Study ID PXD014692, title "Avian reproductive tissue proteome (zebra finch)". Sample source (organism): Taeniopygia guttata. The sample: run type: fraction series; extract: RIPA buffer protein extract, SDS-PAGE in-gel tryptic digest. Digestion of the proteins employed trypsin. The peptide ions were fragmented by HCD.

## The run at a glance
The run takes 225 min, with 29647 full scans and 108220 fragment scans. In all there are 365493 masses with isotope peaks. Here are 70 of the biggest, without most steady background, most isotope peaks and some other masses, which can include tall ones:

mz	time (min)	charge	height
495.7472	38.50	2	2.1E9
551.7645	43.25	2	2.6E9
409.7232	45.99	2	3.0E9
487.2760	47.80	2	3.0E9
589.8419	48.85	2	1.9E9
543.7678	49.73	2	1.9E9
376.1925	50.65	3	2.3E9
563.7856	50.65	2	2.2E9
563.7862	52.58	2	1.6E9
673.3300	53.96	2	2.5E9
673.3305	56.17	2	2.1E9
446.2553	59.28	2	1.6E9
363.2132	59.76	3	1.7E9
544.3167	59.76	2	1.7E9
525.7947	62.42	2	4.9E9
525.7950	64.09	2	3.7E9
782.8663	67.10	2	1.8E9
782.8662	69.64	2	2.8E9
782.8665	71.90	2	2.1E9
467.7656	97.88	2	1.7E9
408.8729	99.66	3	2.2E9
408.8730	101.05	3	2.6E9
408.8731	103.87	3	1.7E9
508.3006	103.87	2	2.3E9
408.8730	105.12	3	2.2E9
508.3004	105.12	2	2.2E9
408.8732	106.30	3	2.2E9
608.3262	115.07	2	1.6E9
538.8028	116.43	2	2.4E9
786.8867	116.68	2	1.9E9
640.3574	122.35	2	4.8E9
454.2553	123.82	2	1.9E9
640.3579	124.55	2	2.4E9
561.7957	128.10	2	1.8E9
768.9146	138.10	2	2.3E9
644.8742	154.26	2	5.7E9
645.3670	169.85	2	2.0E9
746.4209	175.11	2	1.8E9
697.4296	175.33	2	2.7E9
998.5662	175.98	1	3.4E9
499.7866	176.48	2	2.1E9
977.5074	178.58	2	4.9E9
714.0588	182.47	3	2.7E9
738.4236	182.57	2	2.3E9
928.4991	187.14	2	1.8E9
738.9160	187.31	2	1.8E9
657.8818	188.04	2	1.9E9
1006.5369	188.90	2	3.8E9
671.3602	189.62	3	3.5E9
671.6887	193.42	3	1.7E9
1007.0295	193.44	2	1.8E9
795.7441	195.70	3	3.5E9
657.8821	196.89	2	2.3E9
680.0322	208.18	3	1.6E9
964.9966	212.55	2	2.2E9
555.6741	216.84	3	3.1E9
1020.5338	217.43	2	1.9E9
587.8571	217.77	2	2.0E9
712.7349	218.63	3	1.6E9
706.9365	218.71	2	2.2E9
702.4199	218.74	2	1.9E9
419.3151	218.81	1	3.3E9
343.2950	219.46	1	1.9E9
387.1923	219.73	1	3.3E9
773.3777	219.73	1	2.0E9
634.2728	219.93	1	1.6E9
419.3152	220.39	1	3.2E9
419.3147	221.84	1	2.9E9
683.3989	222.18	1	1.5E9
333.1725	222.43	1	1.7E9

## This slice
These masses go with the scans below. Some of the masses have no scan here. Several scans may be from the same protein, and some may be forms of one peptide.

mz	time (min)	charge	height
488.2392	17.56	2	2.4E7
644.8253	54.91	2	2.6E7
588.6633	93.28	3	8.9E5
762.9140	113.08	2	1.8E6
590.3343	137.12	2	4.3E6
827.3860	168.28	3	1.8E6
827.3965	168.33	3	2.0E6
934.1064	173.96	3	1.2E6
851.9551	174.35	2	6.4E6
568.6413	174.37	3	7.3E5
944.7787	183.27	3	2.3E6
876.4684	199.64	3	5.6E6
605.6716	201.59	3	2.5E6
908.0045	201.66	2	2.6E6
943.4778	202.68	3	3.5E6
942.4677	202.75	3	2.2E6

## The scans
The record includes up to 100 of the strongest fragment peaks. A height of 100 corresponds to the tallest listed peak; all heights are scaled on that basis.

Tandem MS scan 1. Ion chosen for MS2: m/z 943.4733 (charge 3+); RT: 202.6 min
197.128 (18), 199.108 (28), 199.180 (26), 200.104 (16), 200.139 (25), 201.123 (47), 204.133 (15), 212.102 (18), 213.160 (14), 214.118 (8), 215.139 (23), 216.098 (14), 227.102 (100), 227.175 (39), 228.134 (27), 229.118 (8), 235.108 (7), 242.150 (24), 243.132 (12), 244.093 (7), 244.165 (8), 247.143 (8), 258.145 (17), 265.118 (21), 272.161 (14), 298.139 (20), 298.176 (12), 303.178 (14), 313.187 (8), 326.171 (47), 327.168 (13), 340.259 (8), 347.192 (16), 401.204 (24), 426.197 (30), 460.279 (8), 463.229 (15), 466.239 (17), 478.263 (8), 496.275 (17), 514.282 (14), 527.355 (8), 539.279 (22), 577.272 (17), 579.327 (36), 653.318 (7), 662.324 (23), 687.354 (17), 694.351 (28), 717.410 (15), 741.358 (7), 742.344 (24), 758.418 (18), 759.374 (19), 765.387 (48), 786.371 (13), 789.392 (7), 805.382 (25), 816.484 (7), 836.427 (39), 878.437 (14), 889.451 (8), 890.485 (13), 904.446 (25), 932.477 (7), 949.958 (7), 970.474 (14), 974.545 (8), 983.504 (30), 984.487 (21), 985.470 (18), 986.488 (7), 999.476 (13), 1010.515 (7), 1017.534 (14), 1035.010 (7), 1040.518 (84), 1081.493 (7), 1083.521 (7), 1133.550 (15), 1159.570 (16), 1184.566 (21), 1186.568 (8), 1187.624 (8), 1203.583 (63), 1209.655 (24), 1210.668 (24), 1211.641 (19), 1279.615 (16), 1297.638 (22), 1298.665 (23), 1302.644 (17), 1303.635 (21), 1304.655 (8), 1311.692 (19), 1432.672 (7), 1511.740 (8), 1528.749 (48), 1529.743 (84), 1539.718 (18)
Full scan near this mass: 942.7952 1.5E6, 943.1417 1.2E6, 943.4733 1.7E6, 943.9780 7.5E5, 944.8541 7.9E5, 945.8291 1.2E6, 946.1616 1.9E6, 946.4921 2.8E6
Putative peptide: TVAEIMNPEAQLPEVYGFAADLYQR as its M+3 isotope
Match confidence: almost certain, 99%
From: IQ motif containing GTPase activating protein 1 (IQGAP1, H0ZJI3)
Labelled peaks:
m/z 201.123: b2
m/z 244.165: a3
m/z 272.161: b3
m/z 298.139: PEA internal
m/z 303.178: y2
m/z 313.187: AQL internal
m/z 326.171: PEV internal
m/z 401.204: b4
m/z 426.197: PEAQ internal
m/z 466.239: y3
m/z 496.275: b5-H2O
m/z 514.282: b5
m/z 539.279: PEAQL internal
m/z 579.327: y4
m/z 694.351: y5
m/z 741.358: b7-H2O
m/z 742.344: b7-NH3
m/z 759.374: b7
m/z 765.387: y6
m/z 836.427: y7
m/z 983.504: y8
m/z 985.470: b9
m/z 1040.518: y9
m/z 1184.566: b11
m/z 1186.568: y10-NH3
m/z 1203.583: y10
m/z 1297.638: b12
m/z 1302.644: y11
m/z 1511.740: y13-NH3
m/z 1528.749: y13
m/z 1529.743: y13 isotope

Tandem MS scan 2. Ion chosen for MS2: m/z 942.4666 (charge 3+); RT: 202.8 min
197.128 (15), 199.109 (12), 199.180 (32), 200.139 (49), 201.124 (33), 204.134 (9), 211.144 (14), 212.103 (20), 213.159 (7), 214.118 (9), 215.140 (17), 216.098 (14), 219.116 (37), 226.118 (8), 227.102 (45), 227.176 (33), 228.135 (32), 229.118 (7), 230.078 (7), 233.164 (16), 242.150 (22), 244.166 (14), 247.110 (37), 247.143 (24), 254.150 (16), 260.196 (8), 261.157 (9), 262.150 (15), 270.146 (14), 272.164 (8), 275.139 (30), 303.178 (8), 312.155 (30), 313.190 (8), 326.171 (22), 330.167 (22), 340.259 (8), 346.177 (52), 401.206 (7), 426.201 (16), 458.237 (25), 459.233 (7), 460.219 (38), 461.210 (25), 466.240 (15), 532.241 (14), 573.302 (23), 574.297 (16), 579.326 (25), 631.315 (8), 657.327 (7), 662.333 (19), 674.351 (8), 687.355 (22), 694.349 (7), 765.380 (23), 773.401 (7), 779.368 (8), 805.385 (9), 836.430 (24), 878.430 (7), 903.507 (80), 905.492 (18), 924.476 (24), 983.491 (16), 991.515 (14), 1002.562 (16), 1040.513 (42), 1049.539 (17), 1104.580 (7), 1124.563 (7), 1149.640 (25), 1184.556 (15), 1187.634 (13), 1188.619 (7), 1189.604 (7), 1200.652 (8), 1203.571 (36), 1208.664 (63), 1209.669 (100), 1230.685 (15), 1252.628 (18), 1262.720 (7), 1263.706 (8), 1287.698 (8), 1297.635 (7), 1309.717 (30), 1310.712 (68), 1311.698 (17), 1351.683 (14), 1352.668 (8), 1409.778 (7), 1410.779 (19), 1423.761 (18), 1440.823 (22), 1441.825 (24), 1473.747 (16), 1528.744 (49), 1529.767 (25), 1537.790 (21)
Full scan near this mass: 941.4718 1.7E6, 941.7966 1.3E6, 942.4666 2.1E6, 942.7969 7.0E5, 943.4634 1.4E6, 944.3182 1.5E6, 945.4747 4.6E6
Putative peptide: TVAEIMNPEAQLPEVYGFAADLYQR
Match confidence: almost certain, 98%
From: IQ motif containing GTPase activating protein 1 (IQGAP1, H0ZJI3)
Labelled peaks:
m/z 201.124: b2
m/z 244.166: a3
m/z 254.150: b3-H2O
m/z 272.164: b3
m/z 303.178: y2
m/z 401.206: b4
m/z 466.240: y3
m/z 579.326: y4
m/z 694.349: y5
m/z 765.380: y6
m/z 836.430: y7
m/z 983.491: y8
m/z 1040.513: y9
m/z 1184.556: b11
m/z 1203.571: y10
m/z 1297.635: b12
m/z 1528.744: y13

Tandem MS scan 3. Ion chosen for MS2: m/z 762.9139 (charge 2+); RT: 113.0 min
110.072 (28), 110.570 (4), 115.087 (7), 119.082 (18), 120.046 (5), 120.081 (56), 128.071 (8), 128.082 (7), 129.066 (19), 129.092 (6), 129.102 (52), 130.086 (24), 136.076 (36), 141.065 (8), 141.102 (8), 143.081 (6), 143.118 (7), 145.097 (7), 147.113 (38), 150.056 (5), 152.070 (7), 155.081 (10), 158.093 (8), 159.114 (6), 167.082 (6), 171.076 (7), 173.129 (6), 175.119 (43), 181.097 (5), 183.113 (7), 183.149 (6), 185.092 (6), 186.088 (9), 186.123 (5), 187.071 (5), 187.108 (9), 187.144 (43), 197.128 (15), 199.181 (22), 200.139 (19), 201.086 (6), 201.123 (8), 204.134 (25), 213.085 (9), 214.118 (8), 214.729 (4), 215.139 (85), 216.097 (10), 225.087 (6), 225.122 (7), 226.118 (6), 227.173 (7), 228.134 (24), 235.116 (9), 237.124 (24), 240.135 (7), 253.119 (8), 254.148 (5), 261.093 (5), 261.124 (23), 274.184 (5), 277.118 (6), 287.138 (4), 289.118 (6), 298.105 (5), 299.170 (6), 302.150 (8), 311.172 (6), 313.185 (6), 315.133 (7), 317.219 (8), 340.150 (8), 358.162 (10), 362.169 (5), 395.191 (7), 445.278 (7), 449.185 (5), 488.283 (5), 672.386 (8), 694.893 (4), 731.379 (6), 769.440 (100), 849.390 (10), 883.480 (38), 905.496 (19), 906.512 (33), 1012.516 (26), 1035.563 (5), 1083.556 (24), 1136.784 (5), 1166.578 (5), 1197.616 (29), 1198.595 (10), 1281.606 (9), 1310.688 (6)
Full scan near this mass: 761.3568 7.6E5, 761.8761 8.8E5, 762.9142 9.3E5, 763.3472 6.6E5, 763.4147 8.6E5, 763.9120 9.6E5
Putative peptide: TLINAENPPMAVVR
Match confidence: almost certain, 99%
From: IQ motif containing GTPase activating protein 1 (IQGAP1, H0ZJI3)
Labelled peaks:
m/z 158.093: y1-NH3
m/z 175.119: y1
m/z 187.144: a2
m/z 197.128: b2-H2O
m/z 215.139: b2
m/z 274.184: y2
m/z 299.170: INA internal
m/z 672.386: y6
m/z 769.440: y7
m/z 883.480: y8
m/z 1012.516: y9
m/z 1083.556: y10
m/z 1197.616: y11
m/z 1310.688: y12

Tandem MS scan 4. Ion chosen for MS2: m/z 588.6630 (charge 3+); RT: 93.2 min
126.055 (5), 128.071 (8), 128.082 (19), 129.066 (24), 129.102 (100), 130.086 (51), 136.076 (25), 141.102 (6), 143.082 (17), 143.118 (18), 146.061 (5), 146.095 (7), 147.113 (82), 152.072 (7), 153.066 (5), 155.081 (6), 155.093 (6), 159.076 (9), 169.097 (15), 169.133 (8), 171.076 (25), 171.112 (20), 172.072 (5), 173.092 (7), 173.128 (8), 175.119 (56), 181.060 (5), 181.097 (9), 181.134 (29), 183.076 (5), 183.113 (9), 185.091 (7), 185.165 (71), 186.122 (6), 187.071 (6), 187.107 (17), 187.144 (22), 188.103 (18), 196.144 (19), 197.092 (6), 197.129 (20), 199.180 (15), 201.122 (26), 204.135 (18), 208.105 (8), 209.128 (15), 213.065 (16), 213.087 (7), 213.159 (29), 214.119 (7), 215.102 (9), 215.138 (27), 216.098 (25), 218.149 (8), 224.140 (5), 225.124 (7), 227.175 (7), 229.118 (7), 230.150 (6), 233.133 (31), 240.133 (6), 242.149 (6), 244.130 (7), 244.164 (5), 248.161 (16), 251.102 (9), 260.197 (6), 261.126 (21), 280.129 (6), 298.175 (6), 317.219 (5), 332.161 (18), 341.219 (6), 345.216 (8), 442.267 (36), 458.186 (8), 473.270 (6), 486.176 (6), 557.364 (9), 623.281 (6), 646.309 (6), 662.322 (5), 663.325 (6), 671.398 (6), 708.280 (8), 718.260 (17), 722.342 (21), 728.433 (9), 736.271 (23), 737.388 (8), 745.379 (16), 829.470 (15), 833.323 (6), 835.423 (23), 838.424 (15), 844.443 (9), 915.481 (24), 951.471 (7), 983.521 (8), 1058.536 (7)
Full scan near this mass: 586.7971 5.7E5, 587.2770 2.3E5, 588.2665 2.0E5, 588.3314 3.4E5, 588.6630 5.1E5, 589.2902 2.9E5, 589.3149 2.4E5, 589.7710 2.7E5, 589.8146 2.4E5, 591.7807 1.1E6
Putative peptide: VDQIHEIVTGNPTVIK as its M+1 isotope
Match confidence: almost certain, 99%
From: IQ motif containing GTPase activating protein 1 (IQGAP1, H0ZJI3)
Labelled peaks:
m/z 129.102: y1-H2O
m/z 130.086: y1-NH3
m/z 147.113: y1
m/z 187.107: a2
m/z 197.092: b2-H2O
m/z 215.102: b2
m/z 260.197: y2
m/z 557.364: y5
m/z 671.398: y6
m/z 722.342: b6
m/z 728.433: y7
m/z 829.470: y8
m/z 835.423: b7

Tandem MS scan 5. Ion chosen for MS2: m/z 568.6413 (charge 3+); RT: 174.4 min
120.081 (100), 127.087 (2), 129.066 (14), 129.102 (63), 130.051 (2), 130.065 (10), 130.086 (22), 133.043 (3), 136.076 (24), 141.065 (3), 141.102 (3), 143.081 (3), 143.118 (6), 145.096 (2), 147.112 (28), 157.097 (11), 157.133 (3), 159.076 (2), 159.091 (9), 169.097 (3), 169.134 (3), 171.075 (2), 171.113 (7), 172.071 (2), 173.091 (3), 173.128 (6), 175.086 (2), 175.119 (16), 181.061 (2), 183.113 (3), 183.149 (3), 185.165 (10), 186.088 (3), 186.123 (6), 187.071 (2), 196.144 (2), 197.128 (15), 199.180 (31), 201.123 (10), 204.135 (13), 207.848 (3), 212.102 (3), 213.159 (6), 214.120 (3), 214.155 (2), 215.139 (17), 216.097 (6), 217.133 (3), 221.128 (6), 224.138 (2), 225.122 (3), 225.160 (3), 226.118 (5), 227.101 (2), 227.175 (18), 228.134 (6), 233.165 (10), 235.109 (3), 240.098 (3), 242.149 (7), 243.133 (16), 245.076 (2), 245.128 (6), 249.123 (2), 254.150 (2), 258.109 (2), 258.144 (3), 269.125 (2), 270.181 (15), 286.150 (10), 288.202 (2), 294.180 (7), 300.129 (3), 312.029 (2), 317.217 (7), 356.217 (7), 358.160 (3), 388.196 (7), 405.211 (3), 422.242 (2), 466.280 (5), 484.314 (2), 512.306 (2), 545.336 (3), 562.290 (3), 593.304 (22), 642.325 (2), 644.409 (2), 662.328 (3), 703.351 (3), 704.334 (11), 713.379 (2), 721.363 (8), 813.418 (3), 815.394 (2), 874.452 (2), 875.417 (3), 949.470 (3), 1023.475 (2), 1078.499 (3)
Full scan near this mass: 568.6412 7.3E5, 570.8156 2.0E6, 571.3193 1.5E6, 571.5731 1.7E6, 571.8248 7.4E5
Putative peptide: GVLLEIEDLQGNQFK as its M+1 isotope
Match confidence: almost certain, 99%
From: IQ motif containing GTPase activating protein 1 (IQGAP1, H0ZJI3)
Labelled peaks:
m/z 120.081: F immonium
m/z 129.102: a2
m/z 130.086: y1-NH3
m/z 147.112: y1
m/z 157.097: b2
m/z 270.181: b3
m/z 294.180: y2
m/z 300.129: QGN internal
m/z 356.217: LLE internal
m/z 358.160: IED internal
m/z 405.211: y3-NH3
m/z 422.242: y3
m/z 484.314: a5
m/z 512.306: b5
m/z 593.304: y5
m/z 704.334: y6-NH3
m/z 721.363: y6
m/z 949.470: y8

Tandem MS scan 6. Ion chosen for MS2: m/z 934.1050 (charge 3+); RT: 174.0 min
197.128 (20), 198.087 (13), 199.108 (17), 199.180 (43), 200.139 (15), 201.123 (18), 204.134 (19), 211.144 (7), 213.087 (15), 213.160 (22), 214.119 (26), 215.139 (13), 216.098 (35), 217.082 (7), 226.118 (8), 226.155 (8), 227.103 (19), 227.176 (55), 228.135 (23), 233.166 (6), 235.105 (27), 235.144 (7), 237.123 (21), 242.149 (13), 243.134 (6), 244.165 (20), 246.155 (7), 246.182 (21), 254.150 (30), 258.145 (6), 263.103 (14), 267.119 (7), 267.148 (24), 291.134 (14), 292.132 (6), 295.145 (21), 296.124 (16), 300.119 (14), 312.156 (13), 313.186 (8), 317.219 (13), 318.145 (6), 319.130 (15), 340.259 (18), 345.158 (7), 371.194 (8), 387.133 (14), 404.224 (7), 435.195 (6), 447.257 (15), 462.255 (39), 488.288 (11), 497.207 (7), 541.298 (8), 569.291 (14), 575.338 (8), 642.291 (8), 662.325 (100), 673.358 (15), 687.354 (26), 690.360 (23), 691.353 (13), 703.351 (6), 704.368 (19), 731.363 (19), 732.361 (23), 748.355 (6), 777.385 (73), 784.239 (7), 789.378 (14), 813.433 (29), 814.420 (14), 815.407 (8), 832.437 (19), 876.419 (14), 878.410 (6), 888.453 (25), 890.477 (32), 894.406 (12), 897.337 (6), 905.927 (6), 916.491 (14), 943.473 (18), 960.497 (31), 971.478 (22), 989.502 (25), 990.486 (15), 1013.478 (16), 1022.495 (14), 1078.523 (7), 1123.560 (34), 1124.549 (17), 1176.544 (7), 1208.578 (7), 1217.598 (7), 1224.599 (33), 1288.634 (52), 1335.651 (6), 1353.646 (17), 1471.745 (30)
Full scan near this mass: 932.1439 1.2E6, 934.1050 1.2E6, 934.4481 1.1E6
Putative peptide: SPDVGLYGVTPEC[Carbamidomethyl]AETYQQELSEVK as its M+1 isotope
Match confidence: almost certain, 99%
From: IQ motif containing GTPase activating protein 1 (IQGAP1, H0ZJI3)
Labelled peaks:
m/z 246.182: y2
m/z 258.145: GVT internal
m/z 300.119: b3
m/z 312.156: PDV internal
m/z 371.194: QEL internal
m/z 387.133: PEC[Carbamidomethyl] internal
m/z 462.255: y4
m/z 541.298: a6
m/z 569.291: b6
m/z 575.338: y5
m/z 687.354: y6-NH3
m/z 732.361: b7
m/z 789.378: b8
m/z 814.420: y7-H2O
m/z 815.407: y7-NH3
m/z 832.437: y7
m/z 888.453: b9
m/z 943.473: y8-NH3
m/z 960.497: y8
m/z 971.478: b10-H2O
m/z 989.502: b10
m/z 1123.560: y9
m/z 1224.599: y10
m/z 1335.651: y11-H2O
m/z 1353.646: y11

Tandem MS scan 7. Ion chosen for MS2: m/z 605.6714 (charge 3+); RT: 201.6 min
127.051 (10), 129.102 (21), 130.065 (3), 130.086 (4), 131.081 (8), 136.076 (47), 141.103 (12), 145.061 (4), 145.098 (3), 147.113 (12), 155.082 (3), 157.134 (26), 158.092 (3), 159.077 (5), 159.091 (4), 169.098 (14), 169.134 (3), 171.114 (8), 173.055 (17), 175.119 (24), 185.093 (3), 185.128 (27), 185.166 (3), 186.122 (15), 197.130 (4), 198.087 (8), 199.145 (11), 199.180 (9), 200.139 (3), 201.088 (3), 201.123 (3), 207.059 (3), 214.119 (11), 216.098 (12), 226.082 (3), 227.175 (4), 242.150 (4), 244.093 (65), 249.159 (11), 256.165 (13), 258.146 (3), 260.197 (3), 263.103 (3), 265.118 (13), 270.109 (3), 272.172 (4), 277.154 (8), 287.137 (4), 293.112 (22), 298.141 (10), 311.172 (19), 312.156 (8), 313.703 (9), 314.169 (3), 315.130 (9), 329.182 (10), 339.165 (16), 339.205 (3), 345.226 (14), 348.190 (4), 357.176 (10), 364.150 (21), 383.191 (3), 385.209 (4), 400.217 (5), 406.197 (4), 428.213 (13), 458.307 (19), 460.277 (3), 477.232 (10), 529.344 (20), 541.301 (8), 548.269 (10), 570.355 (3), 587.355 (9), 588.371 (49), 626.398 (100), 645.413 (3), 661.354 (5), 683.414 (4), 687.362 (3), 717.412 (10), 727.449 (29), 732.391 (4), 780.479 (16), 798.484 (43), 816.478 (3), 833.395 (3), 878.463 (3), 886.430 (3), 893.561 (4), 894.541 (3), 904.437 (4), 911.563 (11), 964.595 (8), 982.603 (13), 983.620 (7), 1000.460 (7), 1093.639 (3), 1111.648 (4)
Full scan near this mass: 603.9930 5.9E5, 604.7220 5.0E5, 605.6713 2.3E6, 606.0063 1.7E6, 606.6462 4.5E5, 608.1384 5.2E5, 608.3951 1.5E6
Putative peptide: GDALALYEALATPALGLR
Match confidence: almost certain, 99%
From: IQ motif containing GTPase activating protein 1 (IQGAP1, H0ZJI3)
Labelled peaks:
m/z 136.076: Y immonium
m/z 141.103: PA-CO internal
m/z 145.061: a2
m/z 157.134: AL-CO internal
m/z 158.092: y1-NH3
m/z 169.098: PA internal
m/z 171.114: LG internal
m/z 173.055: b2
m/z 175.119: y1
m/z 185.128: AL internal
m/z 201.088: EA internal
m/z 216.098: a3
m/z 226.082: b3-H2O
m/z 242.150: ALG internal
m/z 244.093: b3
m/z 249.159: LY-CO internal
m/z 256.165: ALA internal
m/z 265.118: YE-CO internal
m/z 277.154: LY internal
m/z 293.112: YE internal
m/z 313.703: y6++
m/z 314.169: EAL internal
m/z 329.182: a4
m/z 339.165: b4-H2O
m/z 339.205: PALG internal
m/z 345.226: y3
m/z 348.190: ALY internal
m/z 357.176: b4
m/z 364.150: YEA internal
m/z 385.209: EALA internal
m/z 400.217: a5
m/z 406.197: LYE internal
m/z 428.213: b5
m/z 458.307: y4
m/z 477.232: ALYE internal
m/z 529.344: y5
m/z 541.301: b6
m/z 626.398: y6
m/z 727.449: y7
m/z 780.479: y8-H2O
m/z 798.484: y8
m/z 833.395: b8
m/z 886.430: b9-H2O
m/z 893.561: y9-H2O
m/z 894.541: y9-NH3
m/z 904.437: b9
m/z 911.563: y9
m/z 964.595: y10-H2O
m/z 982.603: y10
m/z 1093.639: y11-H2O
m/z 1111.648: y11

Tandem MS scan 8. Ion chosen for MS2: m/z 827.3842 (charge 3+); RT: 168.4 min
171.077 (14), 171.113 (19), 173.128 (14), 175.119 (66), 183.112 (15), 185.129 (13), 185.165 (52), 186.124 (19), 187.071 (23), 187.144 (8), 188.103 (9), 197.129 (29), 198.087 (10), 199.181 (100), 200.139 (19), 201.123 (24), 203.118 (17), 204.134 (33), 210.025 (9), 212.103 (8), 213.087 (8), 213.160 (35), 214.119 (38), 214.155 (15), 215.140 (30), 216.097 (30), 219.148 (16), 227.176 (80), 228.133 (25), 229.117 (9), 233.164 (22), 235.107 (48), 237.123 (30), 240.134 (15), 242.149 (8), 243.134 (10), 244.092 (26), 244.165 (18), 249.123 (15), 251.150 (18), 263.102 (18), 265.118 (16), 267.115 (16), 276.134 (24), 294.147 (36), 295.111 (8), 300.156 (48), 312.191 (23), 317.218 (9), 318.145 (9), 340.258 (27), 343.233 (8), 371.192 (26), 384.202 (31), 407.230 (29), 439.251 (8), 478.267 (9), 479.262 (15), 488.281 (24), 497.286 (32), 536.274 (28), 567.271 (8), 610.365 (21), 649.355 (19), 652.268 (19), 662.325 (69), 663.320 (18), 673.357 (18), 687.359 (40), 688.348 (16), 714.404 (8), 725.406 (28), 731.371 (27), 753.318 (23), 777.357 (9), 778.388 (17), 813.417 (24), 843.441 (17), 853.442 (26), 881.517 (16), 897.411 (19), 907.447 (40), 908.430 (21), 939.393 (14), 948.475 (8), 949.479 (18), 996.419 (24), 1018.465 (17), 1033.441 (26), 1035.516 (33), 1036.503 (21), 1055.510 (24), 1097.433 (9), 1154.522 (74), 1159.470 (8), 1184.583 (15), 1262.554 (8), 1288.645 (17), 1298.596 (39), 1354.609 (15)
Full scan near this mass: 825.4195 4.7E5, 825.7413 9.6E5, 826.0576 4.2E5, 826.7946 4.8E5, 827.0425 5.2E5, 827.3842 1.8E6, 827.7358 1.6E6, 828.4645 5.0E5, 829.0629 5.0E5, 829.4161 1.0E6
Putative peptide: FVHLLDQSDQDFQEELELM[Oxidation]K
Match confidence: highly likely, 90%
From: IQ motif containing GTPase activating protein 1 (IQGAP1, H0ZJI3)
Labelled peaks:
m/z 219.148: a2
m/z 276.134: y2-H2O
m/z 294.147: y2
m/z 343.233: y3-CH4SO
m/z 384.202: b3
m/z 407.230: y3
m/z 497.286: b4
m/z 536.274: y4
m/z 610.365: b5
m/z 649.355: y5
m/z 714.404: y6-CH4SO
m/z 843.441: y7-CH4SO
m/z 907.447: y7
m/z 1018.465: y8-NH3
m/z 1055.510: b9
m/z 1298.596: b11

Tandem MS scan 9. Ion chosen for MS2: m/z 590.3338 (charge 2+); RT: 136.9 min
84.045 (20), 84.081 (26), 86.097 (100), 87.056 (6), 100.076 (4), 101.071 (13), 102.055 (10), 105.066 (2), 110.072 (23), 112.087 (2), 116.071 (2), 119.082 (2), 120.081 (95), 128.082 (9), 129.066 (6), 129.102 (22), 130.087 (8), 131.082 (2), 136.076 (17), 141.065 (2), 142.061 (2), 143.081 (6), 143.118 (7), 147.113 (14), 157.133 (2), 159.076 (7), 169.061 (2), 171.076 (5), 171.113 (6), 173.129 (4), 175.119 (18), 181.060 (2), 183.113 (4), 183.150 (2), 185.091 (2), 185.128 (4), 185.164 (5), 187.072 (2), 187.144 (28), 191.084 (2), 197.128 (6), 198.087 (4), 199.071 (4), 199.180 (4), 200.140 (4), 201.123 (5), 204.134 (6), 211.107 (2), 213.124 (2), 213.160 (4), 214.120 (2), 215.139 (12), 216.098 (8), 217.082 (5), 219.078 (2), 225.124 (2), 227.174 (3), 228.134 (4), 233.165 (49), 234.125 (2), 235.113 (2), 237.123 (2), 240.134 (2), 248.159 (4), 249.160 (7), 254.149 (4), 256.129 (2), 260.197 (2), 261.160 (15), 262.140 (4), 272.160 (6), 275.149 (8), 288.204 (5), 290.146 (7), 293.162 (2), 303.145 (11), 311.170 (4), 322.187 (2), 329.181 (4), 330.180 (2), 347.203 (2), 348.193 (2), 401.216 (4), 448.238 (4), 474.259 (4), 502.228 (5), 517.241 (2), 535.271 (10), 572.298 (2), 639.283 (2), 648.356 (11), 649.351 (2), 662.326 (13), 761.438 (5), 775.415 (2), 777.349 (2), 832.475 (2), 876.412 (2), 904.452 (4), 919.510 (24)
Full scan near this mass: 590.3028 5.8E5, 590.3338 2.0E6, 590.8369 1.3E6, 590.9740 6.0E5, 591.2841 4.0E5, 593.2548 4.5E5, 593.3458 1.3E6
Putative peptide: FLSAIISSVDK
Match confidence: almost certain, 99%
From: IQ motif containing GTPase activating protein 1 (IQGAP1, H0ZJI3)
Labelled peaks:
m/z 84.081: K-NH3 immonium
m/z 86.097: L/I immonium
m/z 120.081: F immonium
m/z 129.102: y1-H2O
m/z 130.087: y1-NH3
m/z 131.082: SA-CO internal
m/z 141.065: SA-H2O internal
m/z 147.113: y1
m/z 157.133: AI-CO internal
m/z 159.076: SA internal
m/z 173.129: LS-CO internal
m/z 183.113: LS-H2O internal
m/z 185.128: AI internal
m/z 199.180: II-CO internal
m/z 201.123: LS internal
m/z 227.174: II internal
m/z 233.165: a2
m/z 254.149: LSA-H2O internal
m/z 261.160: b2
m/z 262.140: y2
m/z 272.160: LSA internal
m/z 330.180: b3-H2O
m/z 348.193: b3
m/z 401.216: b4-H2O
m/z 448.238: y4
m/z 535.271: y5
m/z 648.356: y6
m/z 761.438: y7
m/z 832.475: y8
m/z 919.510: y9

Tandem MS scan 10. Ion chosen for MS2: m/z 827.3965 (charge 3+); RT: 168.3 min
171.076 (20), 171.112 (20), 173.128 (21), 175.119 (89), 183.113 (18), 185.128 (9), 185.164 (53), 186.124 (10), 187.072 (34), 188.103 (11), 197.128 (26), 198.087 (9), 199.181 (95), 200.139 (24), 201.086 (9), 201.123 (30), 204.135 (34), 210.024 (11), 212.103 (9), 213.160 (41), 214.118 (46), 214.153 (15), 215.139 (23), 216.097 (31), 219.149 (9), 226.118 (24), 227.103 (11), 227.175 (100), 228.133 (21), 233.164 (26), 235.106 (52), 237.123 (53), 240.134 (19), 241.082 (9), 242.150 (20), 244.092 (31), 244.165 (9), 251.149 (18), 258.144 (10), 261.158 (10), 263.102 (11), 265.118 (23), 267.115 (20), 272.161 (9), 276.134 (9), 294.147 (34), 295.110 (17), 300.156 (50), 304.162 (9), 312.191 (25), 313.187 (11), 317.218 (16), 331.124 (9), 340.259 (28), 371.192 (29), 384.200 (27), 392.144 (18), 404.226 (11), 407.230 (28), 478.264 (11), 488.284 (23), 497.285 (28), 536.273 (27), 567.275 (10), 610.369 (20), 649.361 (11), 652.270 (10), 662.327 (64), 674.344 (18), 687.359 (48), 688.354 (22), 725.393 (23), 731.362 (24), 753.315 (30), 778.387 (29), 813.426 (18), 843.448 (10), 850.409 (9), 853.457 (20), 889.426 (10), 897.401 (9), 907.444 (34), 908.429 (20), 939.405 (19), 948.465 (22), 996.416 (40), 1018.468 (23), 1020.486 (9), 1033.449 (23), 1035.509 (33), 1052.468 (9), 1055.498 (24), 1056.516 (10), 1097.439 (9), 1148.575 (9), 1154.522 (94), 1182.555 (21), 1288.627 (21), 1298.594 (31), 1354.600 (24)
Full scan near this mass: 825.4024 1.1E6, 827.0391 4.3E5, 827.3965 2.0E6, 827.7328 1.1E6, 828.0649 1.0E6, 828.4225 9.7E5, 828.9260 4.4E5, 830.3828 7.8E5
Same precursor as scan 8 and at about the same time. Recurring here: that scan's b5, b9, b11, y2, y3, y4, y5 and y7.
Putative peptide: FVHLLDQSDQDFQEELELM[Oxidation]K
Match confidence: almost certain, 99%
From: IQ motif containing GTPase activating protein 1 (IQGAP1, H0ZJI3)
Labelled peaks:
m/z 219.149: a2
m/z 276.134: y2-H2O
m/z 294.147: y2
m/z 384.200: b3
m/z 407.230: y3
m/z 497.285: b4
m/z 536.273: y4
m/z 610.369: b5
m/z 649.361: y5
m/z 725.393: b6
m/z 778.387: y6
m/z 843.448: y7-CH4SO
m/z 853.457: b7
m/z 889.426: y7-H2O
m/z 907.444: y7
m/z 1018.468: y8-NH3
m/z 1035.509: y8
m/z 1055.498: b9
m/z 1182.555: y9
m/z 1298.594: b11
Apparently also in the isolation window: DALAEPEMMVTDFGK/2 at m/z 827.38, with b2 187.072, y2 204.135, b3 300.156, b4 371.192, y5 567.275, y10 1154.522, y12 1354.600

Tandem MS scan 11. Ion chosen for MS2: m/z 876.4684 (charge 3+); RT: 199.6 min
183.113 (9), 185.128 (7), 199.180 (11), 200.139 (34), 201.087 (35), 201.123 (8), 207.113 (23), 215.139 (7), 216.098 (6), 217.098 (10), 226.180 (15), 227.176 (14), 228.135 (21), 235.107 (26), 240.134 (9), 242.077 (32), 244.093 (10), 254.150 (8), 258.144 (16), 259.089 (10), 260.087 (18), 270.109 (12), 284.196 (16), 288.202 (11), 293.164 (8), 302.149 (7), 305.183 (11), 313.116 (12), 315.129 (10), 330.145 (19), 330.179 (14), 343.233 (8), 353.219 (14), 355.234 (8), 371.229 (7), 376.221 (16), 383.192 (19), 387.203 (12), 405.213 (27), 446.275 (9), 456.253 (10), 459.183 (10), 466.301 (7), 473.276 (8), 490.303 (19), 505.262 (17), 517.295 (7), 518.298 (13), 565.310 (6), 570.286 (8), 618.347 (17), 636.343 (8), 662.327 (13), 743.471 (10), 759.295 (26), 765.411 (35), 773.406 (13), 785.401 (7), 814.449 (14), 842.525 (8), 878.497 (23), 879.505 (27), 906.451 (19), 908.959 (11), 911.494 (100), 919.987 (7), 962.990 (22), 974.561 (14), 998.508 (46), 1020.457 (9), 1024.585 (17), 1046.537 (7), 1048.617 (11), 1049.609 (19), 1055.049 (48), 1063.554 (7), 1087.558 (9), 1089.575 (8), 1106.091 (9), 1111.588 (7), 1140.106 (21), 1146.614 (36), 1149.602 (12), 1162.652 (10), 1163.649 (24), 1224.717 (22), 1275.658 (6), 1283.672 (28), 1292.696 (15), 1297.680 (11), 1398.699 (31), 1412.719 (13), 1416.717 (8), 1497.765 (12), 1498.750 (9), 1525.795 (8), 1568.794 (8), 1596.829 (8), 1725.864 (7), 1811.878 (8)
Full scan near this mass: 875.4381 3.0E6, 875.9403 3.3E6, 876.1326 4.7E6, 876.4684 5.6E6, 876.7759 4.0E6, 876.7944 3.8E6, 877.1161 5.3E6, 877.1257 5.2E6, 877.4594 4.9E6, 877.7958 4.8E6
Putative peptide: FSLGILAINEAVDHGDVSQTLSALR as its M+1 isotope
Match confidence: almost certain, 99%
From: IQ motif containing GTPase activating protein 1 (IQGAP1, H0ZJI3)
Labelled peaks:
m/z 207.113: a2
m/z 217.098: b2-H2O
m/z 235.107: b2
m/z 240.134: SLG-H2O internal
m/z 258.144: SLG internal
m/z 284.196: LGI internal
m/z 288.202: y2
m/z 315.129: NEA internal
m/z 330.179: b3-H2O
m/z 355.234: GILA internal
m/z 371.229: SLGI internal
m/z 387.203: b4-H2O
m/z 405.213: b4
m/z 446.275: y4
m/z 490.303: a5
m/z 518.298: b5
m/z 906.451: y17++
m/z 962.990: y18++
m/z 974.561: y9
m/z 998.508: y19++
m/z 1046.537: y20-NH3++
m/z 1055.049: y20++
m/z 1111.588: y21++
m/z 1140.106: y22++
m/z 1146.614: y11
m/z 1283.672: y12
m/z 1398.699: y13
m/z 1497.765: y14
m/z 1568.794: y15
m/z 1811.878: y17

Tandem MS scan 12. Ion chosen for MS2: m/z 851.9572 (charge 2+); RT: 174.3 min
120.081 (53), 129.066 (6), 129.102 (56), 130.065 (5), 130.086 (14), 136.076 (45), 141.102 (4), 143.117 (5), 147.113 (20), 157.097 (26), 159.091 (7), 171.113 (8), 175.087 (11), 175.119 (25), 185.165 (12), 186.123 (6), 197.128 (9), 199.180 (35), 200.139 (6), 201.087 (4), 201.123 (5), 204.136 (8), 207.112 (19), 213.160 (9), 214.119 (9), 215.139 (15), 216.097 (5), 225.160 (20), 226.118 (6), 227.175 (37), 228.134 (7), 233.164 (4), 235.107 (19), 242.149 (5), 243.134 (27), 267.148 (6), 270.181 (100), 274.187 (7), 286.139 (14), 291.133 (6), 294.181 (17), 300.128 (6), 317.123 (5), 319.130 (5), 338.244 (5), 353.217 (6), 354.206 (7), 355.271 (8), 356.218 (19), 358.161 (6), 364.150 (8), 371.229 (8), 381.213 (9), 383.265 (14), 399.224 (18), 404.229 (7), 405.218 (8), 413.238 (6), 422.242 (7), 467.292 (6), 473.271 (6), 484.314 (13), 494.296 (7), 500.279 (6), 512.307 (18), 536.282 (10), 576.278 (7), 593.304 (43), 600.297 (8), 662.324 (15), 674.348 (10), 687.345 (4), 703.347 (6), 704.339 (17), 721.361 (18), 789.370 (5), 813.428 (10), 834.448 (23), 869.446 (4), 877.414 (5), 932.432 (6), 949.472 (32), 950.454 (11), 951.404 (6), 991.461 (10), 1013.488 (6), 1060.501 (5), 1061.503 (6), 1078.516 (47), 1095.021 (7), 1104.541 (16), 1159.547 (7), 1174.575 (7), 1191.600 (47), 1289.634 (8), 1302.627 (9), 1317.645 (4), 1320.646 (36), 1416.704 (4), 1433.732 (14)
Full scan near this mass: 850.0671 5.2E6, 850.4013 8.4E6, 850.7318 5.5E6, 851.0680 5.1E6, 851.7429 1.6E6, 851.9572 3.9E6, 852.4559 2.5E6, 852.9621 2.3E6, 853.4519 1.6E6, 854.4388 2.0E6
Putative peptide: GVLLEIEDLQGNQFK
Match confidence: almost certain, 99%
From: IQ motif containing GTPase activating protein 1 (IQGAP1, H0ZJI3)
Labelled peaks:
m/z 120.081: F immonium
m/z 129.102: a2
m/z 130.086: y1-NH3
m/z 147.113: y1
m/z 157.097: b2
m/z 185.165: VL-CO internal
m/z 199.180: LL-CO internal
m/z 213.160: VL internal
m/z 215.139: LE-CO internal
m/z 227.175: LL internal
m/z 242.149: LQ internal
m/z 243.134: LE internal
m/z 270.181: b3
m/z 294.181: y2
m/z 300.128: QGN internal
m/z 355.271: a4
m/z 356.218: LLE internal
m/z 358.161: IED internal
m/z 383.265: b4
m/z 404.229: y3-H2O
m/z 422.242: y3
m/z 484.314: a5
m/z 494.296: b5-H2O
m/z 512.307: b5
m/z 536.282: y4
m/z 576.278: y5-NH3
m/z 593.304: y5
m/z 704.339: y6-NH3
m/z 721.361: y6
m/z 834.448: y7
m/z 949.472: y8
m/z 1060.501: y9-H2O
m/z 1061.503: y9-H2O isotope
m/z 1078.516: y9
m/z 1174.575: y10-NH3
m/z 1191.600: y10
m/z 1302.627: y11-H2O
m/z 1320.646: y11
m/z 1416.704: y12-NH3
m/z 1433.732: y12

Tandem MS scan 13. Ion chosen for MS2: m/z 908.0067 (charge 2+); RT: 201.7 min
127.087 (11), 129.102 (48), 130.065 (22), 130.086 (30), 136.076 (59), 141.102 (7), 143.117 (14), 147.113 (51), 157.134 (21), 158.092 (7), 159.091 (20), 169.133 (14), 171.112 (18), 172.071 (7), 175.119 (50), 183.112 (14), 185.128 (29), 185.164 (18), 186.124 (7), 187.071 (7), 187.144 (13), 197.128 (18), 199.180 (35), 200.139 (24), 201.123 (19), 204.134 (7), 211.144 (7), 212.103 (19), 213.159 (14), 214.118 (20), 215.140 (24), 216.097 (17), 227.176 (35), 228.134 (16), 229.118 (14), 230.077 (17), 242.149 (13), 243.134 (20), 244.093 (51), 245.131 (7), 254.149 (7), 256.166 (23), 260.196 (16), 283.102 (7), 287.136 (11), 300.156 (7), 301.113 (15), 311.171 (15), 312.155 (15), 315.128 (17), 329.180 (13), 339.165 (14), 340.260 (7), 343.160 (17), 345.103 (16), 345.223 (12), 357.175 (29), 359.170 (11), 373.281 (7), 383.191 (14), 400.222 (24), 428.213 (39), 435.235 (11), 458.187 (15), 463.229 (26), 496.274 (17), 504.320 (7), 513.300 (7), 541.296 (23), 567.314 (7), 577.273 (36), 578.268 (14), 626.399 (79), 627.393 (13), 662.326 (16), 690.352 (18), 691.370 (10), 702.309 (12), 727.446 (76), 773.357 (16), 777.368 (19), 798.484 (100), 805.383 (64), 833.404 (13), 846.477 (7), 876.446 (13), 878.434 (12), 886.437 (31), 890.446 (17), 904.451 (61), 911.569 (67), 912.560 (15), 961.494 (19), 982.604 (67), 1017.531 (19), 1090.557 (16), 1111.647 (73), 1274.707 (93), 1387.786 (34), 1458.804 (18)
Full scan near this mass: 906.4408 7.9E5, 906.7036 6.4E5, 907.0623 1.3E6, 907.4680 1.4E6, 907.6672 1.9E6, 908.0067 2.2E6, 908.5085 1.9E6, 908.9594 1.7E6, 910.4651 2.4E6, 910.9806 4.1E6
The same neutral mass as scan 7, at another charge and at about the same time. Recurring here: scan 7's y1, y3, y6, y7, y8, y9, y10 and y11.
Putative peptide: GDALALYEALATPALGLR
Match confidence: almost certain, 99%
From: IQ motif containing GTPase activating protein 1 (IQGAP1, H0ZJI3)
Labelled peaks:
m/z 136.076: Y immonium
m/z 143.117: LG-CO internal
m/z 157.134: AL-CO internal
m/z 158.092: y1-NH3
m/z 171.112: LG internal
m/z 175.119: y1
m/z 185.128: AL internal
m/z 187.071: DA internal
m/z 216.097: a3
m/z 242.149: ALG internal
m/z 244.093: b3
m/z 256.166: ALA internal
m/z 300.156: DAL internal
m/z 329.180: a4
m/z 339.165: b4-H2O
m/z 345.223: y3
m/z 357.175: b4
m/z 400.222: a5
m/z 428.213: b5
m/z 513.300: a6
m/z 541.296: b6
m/z 626.399: y6
m/z 727.446: y7
m/z 798.484: y8
m/z 833.404: b8
m/z 876.446: a9
m/z 886.437: b9-H2O
m/z 904.451: b9
m/z 911.569: y9
m/z 982.604: y10
m/z 1017.531: b10
m/z 1111.647: y11
m/z 1274.707: y12
m/z 1387.786: y13

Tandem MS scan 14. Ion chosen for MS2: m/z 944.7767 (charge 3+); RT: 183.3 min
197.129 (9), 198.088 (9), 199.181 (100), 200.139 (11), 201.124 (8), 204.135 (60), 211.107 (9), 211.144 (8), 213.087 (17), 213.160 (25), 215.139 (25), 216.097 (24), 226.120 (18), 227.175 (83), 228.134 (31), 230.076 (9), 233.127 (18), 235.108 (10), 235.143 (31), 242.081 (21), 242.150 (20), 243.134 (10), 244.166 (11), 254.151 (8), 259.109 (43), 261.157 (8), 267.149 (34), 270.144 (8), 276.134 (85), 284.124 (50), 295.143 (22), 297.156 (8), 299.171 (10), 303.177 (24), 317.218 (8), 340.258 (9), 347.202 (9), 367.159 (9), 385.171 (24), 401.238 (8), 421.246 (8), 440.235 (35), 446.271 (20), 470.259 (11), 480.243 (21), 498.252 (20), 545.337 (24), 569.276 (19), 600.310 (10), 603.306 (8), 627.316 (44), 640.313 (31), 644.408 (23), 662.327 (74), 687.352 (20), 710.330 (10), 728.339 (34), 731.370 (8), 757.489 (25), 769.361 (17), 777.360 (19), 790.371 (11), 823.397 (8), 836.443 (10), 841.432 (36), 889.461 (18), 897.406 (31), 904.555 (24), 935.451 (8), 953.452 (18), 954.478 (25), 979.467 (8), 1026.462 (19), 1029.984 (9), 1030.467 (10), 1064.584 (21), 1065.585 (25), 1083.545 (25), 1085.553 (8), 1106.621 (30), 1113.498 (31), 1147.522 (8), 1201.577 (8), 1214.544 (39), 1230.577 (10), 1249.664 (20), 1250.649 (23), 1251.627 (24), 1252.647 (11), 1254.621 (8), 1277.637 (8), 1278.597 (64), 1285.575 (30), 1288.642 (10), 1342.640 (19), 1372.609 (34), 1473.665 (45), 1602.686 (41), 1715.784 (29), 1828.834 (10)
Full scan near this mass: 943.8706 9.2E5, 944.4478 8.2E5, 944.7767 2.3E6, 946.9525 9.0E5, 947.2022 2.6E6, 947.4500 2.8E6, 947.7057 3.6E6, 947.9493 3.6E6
Putative peptide: FQPGETLTEILETSATSEQEAEHQR as its M+1 isotope
Match confidence: almost certain, 99%
From: IQ motif containing GTPase activating protein 1 (IQGAP1, H0ZJI3)
Labelled peaks:
m/z 259.109: b2-NH3
m/z 276.134: b2
m/z 284.124: PGE internal
m/z 303.177: y2
m/z 385.171: PGET internal
m/z 440.235: y3
m/z 569.276: y4
m/z 640.313: y5
m/z 728.339: y13-H2O++
m/z 769.361: y6
m/z 897.406: y7
m/z 979.467: y17++
m/z 1026.462: y8
m/z 1029.984: y18++
m/z 1113.498: y9
m/z 1201.577: y21++
m/z 1214.544: y10
m/z 1278.597: y23++
m/z 1285.575: y11
m/z 1342.640: y24++
m/z 1372.609: y12
m/z 1473.665: y13
m/z 1602.686: y14
m/z 1715.784: y15
m/z 1828.834: y16

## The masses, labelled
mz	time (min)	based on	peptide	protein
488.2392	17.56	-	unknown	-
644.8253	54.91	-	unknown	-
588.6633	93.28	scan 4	VDQIHEIVTGNPTVIK as its M+1 isotope	IQGAP1
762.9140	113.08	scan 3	TLINAENPPMAVVR	IQGAP1
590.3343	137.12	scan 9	FLSAIISSVDK	IQGAP1
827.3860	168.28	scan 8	FVHLLDQSDQDFQEELELM[Oxidation]K	IQGAP1
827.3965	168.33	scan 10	FVHLLDQSDQDFQEELELM[Oxidation]K	IQGAP1
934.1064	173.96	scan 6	SPDVGLYGVTPEC[Carbamidomethyl]AETYQQELSEVK as its M+1 isotope	IQGAP1
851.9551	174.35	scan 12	GVLLEIEDLQGNQFK	IQGAP1
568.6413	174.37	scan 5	GVLLEIEDLQGNQFK as its M+1 isotope	IQGAP1
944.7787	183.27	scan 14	FQPGETLTEILETSATSEQEAEHQR as its M+1 isotope	IQGAP1
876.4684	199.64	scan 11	FSLGILAINEAVDHGDVSQTLSALR as its M+1 isotope	IQGAP1
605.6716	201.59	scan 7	GDALALYEALATPALGLR	IQGAP1
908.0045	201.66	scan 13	GDALALYEALATPALGLR	IQGAP1
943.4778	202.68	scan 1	TVAEIMNPEAQLPEVYGFAADLYQR as its M+3 isotope	IQGAP1
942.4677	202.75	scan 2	TVAEIMNPEAQLPEVYGFAADLYQR	IQGAP1

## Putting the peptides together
- Scans 1, 2, 3, 4, 5, 6, 7, 8, 9, 10, 11, 12, 13 and 14: 10 peptides of IQ motif containing GTPase activating protein 1 (IQGAP1, H0ZJI3). These scans cover residues 320-337, 408-432, 624-673, 855-868, 870-889, 1036-1051, 1143-1153, 1396-1420 and 1570-1584 of its 1655 residues.